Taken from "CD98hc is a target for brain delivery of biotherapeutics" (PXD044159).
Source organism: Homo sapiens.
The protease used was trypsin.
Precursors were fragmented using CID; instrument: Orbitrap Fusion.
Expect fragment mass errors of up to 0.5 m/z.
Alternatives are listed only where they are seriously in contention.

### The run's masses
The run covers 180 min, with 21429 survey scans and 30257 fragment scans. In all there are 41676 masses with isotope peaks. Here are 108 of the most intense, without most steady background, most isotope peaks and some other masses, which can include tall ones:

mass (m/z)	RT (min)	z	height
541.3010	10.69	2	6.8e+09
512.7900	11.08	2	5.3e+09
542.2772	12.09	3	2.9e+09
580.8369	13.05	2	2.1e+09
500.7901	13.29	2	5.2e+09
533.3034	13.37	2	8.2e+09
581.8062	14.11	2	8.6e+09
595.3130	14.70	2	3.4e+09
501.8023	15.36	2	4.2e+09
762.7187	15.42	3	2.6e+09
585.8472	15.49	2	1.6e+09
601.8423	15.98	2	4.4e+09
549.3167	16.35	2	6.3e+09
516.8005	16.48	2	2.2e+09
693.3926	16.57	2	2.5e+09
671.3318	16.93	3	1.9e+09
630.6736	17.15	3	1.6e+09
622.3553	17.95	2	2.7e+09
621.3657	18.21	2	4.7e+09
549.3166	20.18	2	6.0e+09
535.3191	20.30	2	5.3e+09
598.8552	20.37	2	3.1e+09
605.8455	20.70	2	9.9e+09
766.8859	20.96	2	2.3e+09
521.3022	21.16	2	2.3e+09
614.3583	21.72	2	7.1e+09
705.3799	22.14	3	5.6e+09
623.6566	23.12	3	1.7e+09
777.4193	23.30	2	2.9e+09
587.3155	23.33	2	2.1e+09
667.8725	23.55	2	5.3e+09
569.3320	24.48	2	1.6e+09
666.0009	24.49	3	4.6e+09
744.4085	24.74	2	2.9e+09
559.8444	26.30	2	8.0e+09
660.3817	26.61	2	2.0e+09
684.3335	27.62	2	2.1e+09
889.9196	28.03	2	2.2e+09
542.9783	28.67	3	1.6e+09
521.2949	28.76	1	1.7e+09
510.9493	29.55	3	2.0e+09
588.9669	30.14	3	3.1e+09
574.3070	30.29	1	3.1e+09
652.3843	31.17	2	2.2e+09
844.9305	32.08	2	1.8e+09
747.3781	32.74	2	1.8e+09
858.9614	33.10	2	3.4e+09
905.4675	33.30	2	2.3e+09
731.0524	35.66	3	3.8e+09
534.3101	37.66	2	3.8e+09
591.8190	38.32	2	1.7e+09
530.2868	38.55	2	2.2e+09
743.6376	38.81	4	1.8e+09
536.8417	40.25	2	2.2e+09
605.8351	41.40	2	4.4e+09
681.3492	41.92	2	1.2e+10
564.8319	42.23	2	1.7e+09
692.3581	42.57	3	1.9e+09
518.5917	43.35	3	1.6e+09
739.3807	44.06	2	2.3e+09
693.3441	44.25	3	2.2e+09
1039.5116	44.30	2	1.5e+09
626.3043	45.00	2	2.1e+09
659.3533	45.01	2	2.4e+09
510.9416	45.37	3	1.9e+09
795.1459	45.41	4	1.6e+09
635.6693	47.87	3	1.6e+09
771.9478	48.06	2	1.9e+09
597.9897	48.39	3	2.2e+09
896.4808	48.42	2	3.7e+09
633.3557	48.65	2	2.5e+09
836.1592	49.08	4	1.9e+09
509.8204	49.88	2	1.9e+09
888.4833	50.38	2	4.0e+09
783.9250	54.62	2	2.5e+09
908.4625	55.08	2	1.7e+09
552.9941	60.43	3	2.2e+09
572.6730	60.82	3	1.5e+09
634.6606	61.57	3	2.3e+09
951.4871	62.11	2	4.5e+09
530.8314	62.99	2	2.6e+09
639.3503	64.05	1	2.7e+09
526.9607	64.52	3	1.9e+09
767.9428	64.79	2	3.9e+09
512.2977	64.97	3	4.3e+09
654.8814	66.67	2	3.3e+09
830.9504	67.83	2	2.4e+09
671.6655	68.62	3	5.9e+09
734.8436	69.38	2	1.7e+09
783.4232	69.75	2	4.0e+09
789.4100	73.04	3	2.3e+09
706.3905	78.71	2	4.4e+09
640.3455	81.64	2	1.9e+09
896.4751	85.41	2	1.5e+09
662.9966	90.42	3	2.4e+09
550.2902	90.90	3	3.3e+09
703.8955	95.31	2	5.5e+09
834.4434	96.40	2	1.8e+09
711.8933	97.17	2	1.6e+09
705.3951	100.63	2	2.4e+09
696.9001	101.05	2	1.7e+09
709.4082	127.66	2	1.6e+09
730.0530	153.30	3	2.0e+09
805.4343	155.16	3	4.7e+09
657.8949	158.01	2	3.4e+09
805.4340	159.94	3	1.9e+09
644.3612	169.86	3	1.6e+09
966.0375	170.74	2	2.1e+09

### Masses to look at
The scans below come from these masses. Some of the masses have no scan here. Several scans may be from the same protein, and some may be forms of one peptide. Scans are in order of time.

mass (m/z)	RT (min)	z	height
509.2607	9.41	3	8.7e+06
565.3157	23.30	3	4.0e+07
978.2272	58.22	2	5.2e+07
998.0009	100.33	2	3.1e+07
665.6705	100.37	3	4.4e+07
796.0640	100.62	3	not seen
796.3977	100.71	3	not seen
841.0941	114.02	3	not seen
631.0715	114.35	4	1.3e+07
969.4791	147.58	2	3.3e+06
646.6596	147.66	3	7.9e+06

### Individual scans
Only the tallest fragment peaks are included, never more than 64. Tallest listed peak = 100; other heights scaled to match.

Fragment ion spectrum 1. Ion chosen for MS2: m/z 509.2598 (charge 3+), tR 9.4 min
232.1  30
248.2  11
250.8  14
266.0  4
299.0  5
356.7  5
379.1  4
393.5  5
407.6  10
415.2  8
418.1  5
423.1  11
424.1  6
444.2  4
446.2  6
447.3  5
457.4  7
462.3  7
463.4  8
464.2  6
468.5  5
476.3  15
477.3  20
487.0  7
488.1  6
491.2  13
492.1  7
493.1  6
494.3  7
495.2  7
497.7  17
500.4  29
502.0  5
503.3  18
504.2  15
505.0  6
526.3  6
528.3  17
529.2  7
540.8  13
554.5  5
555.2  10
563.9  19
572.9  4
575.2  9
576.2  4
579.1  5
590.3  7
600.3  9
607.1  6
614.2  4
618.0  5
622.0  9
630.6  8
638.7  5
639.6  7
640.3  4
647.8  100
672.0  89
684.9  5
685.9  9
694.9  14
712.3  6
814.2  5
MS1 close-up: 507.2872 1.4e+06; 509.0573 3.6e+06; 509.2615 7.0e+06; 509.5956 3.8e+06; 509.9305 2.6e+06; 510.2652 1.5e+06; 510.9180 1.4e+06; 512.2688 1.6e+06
Sequences that fit:
1. [TMT6plex]-HQTFAHEVDGR: 99%
Source protein: Spectrin alpha chain, erythrocytic 1 (SPTA1, P02549)
Explained peaks:
232.1,y2
446.2,y4
575.2,y5
712.3,y6
356.7,y6²⁺
495.2,b2
248.2,b2²⁺
407.6,b5²⁺
476.3,b6²⁺
540.8,b7²⁺
647.8,b9²⁺
477.3,b2-H2O
503.3,precursor-H2O³⁺
576.2,y5 isotope

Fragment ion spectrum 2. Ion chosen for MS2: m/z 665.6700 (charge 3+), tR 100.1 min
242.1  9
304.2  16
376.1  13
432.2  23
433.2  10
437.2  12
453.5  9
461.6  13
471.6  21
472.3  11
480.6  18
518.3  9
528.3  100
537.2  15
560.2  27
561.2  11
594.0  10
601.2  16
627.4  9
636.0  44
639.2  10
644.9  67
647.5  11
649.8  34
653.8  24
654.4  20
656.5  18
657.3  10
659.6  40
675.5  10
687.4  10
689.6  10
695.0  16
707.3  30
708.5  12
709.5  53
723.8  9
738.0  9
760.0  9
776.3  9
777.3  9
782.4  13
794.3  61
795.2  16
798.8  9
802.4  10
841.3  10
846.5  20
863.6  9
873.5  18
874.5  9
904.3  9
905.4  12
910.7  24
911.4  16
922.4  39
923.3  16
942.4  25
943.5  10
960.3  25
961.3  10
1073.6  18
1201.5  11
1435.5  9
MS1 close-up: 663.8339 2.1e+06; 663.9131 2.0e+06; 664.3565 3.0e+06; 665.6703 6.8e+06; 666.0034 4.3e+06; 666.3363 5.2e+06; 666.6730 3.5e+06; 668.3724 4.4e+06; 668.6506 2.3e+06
Sequences that fit:
1. [TMT6plex]-QDTLDASLQSFQQER: 99%
Source protein: Spectrin alpha chain, erythrocytic 1 (SPTA1, P02549)
Explained peaks:
304.2,y2
432.2,y3
560.2,y4
707.3,y5
794.3,y6
922.4,y7
461.6,y7²⁺
518.3,y8²⁺
687.4,b4
802.4,b5
873.5,b6
960.3,b7
480.6,b7²⁺
1073.6,b8
537.2,b8²⁺
1201.5,b9
601.2,b9²⁺
644.9,b10²⁺
782.4,b12²⁺
846.5,b13²⁺
911.4,b14²⁺
905.4,y7-NH3
528.3,b8-H2O²⁺
636.0,b10-H2O²⁺
709.5,b11-H2O²⁺
659.6,precursor-H2O³⁺
433.2,y3 isotope
561.2,y4 isotope
708.5,y5 isotope
795.2,y6 isotope
874.5,b6 isotope
923.3,y7 isotope
961.3,b7 isotope

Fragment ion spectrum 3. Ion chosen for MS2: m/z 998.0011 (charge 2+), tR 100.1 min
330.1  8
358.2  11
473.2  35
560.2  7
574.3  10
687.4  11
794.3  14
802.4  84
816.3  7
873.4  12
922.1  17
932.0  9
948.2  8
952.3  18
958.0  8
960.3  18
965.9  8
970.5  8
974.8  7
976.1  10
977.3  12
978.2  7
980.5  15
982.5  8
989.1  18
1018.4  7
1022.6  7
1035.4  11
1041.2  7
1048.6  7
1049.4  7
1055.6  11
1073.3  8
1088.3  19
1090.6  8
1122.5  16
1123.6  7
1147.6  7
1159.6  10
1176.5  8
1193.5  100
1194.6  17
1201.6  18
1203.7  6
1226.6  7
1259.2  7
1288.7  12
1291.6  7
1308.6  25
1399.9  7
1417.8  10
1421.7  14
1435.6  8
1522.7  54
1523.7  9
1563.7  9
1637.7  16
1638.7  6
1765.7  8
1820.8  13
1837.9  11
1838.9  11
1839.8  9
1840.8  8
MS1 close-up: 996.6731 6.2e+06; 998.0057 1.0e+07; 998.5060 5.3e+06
Same neutral mass as scan 2, at another charge and at about the same time. Shared peaks include that scan's b4, b5, b6, b7, b9, y4 and y6.
Sequences that fit:
1. [TMT6plex]-QDTLDASLQSFQQER: 99%
Source protein: Spectrin alpha chain, erythrocytic 1 (SPTA1, P02549)
Explained peaks:
560.2,y4
794.3,y6
1035.4,y8
1122.5,y9
1193.5,y10
1308.6,y11
1421.7,y12
1522.7,y13
1637.7,y14
358.2,b1
473.2,b2
574.3,b3
687.4,b4
802.4,b5
873.4,b6
960.3,b7
1201.6,b9
1288.7,b10
1435.6,b11
1563.7,b12
1820.8,b14
1018.4,y8-NH3
1176.5,y10-NH3
1291.6,y11-NH3
330.1,a1
989.1,precursor-H2O²⁺
1123.6,y9 isotope
1194.6,y10 isotope
1523.7,y13 isotope
1638.7,y14 isotope

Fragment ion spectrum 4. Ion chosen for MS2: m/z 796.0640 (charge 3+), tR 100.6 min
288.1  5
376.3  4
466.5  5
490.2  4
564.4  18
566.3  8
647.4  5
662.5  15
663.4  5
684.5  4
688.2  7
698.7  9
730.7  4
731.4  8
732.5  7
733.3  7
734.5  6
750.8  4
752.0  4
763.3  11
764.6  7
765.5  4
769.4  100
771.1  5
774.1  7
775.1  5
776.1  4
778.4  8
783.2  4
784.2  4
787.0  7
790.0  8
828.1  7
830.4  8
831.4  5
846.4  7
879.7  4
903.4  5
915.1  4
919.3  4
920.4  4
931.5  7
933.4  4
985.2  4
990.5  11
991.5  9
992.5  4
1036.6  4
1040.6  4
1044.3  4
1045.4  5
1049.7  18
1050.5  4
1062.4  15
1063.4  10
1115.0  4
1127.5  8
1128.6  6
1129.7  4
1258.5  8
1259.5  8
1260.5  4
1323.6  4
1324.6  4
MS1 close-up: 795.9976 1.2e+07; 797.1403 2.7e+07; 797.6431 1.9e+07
Sequences that fit:
1. [TMT6plex]-MEENLSEPVHC[Carbamidomethyl]VSLNEIR via the M+1 peak: 99%
Source protein: Spectrin alpha chain, erythrocytic 1 (SPTA1, P02549)
Explained peaks:
288.1,y2
731.4,y6
830.4,y7
990.5,y8
1127.5,y9
564.4,y9²⁺
1323.6,y11
662.5,y11²⁺
490.2,b2
846.4,b5
933.4,b6
1062.4,b7
1258.5,b9
698.7,b10²⁺
778.4,b11²⁺
1049.7,b16²⁺
1045.4,b7-NH3
769.4,b11-H2O²⁺
831.4,y7 isotope
1063.4,b7 isotope
1128.6,y9 isotope

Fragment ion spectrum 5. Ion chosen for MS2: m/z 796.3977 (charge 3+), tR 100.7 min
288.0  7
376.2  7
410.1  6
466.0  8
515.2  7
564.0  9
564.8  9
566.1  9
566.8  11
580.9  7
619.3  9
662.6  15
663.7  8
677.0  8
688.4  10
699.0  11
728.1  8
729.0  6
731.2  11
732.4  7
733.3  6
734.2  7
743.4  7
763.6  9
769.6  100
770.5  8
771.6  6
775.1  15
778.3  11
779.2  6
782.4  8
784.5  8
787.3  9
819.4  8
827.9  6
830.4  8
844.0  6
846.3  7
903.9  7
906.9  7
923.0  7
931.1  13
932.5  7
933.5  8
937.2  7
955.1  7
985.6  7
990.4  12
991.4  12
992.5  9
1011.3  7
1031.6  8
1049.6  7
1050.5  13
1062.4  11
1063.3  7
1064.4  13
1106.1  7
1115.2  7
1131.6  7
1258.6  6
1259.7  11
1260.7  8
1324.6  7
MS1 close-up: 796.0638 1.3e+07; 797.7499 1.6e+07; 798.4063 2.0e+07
Sequences that fit:
1. [TMT6plex]-MEENLSEPVHC[Carbamidomethyl]VSLNEIR via the M+2 peak: 95%
Source protein: Spectrin alpha chain, erythrocytic 1 (SPTA1, P02549)
Explained peaks:
288.0,y2
731.2,y6
830.4,y7
990.4,y8
564.0,y9²⁺
662.6,y11²⁺
619.3,b3
846.3,b5
933.5,b6
1062.4,b7
1258.6,b9
778.3,b11²⁺
827.9,b12²⁺
1049.6,b16²⁺
1106.1,b17²⁺
1063.3,b7 isotope

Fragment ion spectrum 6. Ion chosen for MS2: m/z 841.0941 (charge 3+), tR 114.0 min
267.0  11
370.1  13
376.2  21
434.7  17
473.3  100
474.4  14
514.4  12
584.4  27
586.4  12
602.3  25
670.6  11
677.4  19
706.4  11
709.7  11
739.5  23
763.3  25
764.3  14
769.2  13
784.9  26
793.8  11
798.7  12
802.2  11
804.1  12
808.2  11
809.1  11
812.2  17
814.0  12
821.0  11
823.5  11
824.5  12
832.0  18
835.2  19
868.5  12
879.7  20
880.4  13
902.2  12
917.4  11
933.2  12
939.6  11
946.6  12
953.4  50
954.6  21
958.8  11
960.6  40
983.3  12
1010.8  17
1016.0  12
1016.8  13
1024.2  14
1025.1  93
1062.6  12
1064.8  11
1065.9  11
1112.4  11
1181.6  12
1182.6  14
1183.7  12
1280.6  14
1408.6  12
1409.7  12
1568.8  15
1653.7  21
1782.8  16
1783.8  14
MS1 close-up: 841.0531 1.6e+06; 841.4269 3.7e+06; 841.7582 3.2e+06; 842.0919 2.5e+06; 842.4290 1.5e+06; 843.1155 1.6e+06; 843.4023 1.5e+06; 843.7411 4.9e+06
Sequences that fit:
1. [TMT6plex]-GLNYYLPMVEEDEHEPK[TMT6plex]: 99%
Source protein: Spectrin alpha chain, erythrocytic 1 (SPTA1, P02549)
Explained peaks:
376.2,y1
473.3,y2
602.3,y3
739.5,y4
370.1,y4²⁺
868.5,y5
434.7,y5²⁺
983.3,y6
1112.4,y7
1568.8,y11
784.9,y11²⁺
514.4,b3
677.4,b4
953.4,b6
1181.6,b8
1280.6,b9
1409.7,b10
1653.7,b12
1782.8,b13
960.6,b14²⁺
1025.1,b15²⁺
584.4,y3-H2O
1016.0,b15-H2O²⁺
835.2,precursor-H2O³⁺
474.4,y2 isotope
954.6,b6 isotope
1783.8,b13 isotope

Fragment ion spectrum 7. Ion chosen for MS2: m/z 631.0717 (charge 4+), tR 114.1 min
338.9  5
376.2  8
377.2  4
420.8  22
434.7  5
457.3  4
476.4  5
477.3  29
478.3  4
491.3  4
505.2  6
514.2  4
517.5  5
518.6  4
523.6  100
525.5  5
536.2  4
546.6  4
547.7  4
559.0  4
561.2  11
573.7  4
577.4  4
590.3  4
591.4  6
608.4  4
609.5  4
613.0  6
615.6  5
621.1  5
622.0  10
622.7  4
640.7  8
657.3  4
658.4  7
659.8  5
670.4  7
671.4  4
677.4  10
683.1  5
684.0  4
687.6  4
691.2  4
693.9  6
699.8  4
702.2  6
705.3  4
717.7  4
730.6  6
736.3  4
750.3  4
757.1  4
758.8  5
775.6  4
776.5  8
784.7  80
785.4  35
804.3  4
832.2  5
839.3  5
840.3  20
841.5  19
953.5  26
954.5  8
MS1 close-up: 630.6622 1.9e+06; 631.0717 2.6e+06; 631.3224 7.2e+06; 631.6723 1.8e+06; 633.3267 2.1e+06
The same neutral mass as scan 6, in a different charge state and at about the same time. Recurring here: that scan's b3, b4, b6, y1 and y11²⁺.
Sequences that fit:
1. [TMT6plex]-GLNYYLPMVEEDEHEPK[TMT6plex]: 99%
Source protein: Spectrin alpha chain, erythrocytic 1 (SPTA1, P02549)
Explained peaks:
376.2,y1
784.7,y11²⁺
523.6,y11³⁺
514.2,b3
677.4,b4
840.3,b5
420.8,b5²⁺
953.5,b6
477.3,b6²⁺
640.7,b9²⁺
954.5,b6 isotope

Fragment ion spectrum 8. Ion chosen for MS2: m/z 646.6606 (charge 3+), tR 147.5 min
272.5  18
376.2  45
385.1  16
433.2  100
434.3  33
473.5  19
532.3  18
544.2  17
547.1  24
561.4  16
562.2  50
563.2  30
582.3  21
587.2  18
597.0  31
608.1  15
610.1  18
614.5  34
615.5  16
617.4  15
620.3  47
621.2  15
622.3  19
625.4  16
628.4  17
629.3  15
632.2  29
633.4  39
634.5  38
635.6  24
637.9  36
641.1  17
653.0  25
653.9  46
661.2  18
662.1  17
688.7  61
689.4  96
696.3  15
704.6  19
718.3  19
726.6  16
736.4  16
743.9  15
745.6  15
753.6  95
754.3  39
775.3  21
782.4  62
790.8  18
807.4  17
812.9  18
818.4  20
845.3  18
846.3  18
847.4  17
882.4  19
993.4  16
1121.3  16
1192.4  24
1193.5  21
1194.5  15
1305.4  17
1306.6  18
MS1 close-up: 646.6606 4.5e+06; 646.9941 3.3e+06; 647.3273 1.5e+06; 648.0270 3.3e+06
Sequences that fit:
1. SSDEIENAFQALAEGK[TMT6plex]: 99%
Source protein: Spectrin alpha chain, erythrocytic 1 (SPTA1, P02549)
Explained peaks:
376.2,y1
433.2,y2
562.2,y3
633.4,y4
547.1,y8²⁺
582.3,y9²⁺
882.4,y14²⁺
532.3,b5
661.2,b6
775.3,b7
846.3,b8
993.4,b9
1121.3,b10
561.4,b10²⁺
1192.4,b11
597.0,b11²⁺
1305.4,b12
688.7,b13²⁺
753.6,b14²⁺
544.2,y3-H2O
434.3,y2 isotope
1193.5,b11 isotope

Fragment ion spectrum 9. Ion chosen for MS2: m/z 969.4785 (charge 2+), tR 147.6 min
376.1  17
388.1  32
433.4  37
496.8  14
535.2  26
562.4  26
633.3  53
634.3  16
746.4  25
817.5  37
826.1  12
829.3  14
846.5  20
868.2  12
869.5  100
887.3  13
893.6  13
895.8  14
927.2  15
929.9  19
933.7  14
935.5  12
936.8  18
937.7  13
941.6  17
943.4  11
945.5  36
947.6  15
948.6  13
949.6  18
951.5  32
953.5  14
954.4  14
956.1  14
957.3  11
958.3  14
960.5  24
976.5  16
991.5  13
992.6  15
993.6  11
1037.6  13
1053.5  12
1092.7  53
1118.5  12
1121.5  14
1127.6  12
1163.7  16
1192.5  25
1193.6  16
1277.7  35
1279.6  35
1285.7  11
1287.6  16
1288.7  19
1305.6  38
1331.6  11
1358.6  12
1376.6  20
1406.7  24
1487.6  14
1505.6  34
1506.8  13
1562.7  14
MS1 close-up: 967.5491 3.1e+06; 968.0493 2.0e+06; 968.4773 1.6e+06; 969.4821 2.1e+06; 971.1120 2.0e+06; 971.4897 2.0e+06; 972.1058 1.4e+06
Same neutral mass as scan 8, at another charge and at about the same time. The peaks in common include that scan's b8, b10, b11, b12, y1, y2, y3 and y4.
Sequences that fit:
1. SSDEIENAFQALAEGK[TMT6plex]: 90%
Source protein: Spectrin alpha chain, erythrocytic 1 (SPTA1, P02549)
Explained peaks:
376.1,y1
433.4,y2
562.4,y3
633.3,y4
746.4,y5
817.5,y6
945.5,y7
1092.7,y8
1163.7,y9
1277.7,y10
1406.7,y11
846.5,b8
1121.5,b10
1192.5,b11
1305.6,b12
1376.6,b13
1505.6,b14
1562.7,b15
829.3,b8-NH3
976.5,b9-NH3
1287.6,b12-H2O
1358.6,b13-H2O
1487.6,b14-H2O
960.5,precursor-H2O²⁺
634.3,y4 isotope
1193.6,b11 isotope
1506.8,b14 isotope

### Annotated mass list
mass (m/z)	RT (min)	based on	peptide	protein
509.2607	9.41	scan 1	[TMT6plex]-HQTFAHEVDGR	SPTA1
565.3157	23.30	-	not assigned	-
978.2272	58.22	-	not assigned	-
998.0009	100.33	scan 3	[TMT6plex]-QDTLDASLQSFQQER	SPTA1
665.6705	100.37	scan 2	[TMT6plex]-QDTLDASLQSFQQER	SPTA1
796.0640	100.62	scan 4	[TMT6plex]-MEENLSEPVHC[Carbamidomethyl]VSLNEIR via the M+1 peak	SPTA1
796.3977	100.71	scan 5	[TMT6plex]-MEENLSEPVHC[Carbamidomethyl]VSLNEIR via the M+2 peak	SPTA1
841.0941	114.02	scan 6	[TMT6plex]-GLNYYLPMVEEDEHEPK[TMT6plex]	SPTA1
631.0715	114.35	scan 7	[TMT6plex]-GLNYYLPMVEEDEHEPK[TMT6plex]	SPTA1
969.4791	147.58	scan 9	SSDEIENAFQALAEGK[TMT6plex]	SPTA1
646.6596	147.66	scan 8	SSDEIENAFQALAEGK[TMT6plex]	SPTA1

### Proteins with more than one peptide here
- Scans 1, 2, 3, 4, 5, 6, 7, 8 and 9: 5 peptides of Spectrin alpha chain, erythrocytic 1 (SPTA1, P02549). These scans cover residues 1541-1551, 1970-1984, 2062-2079, 2302-2318 and 2353-2368 of its 2419 residues.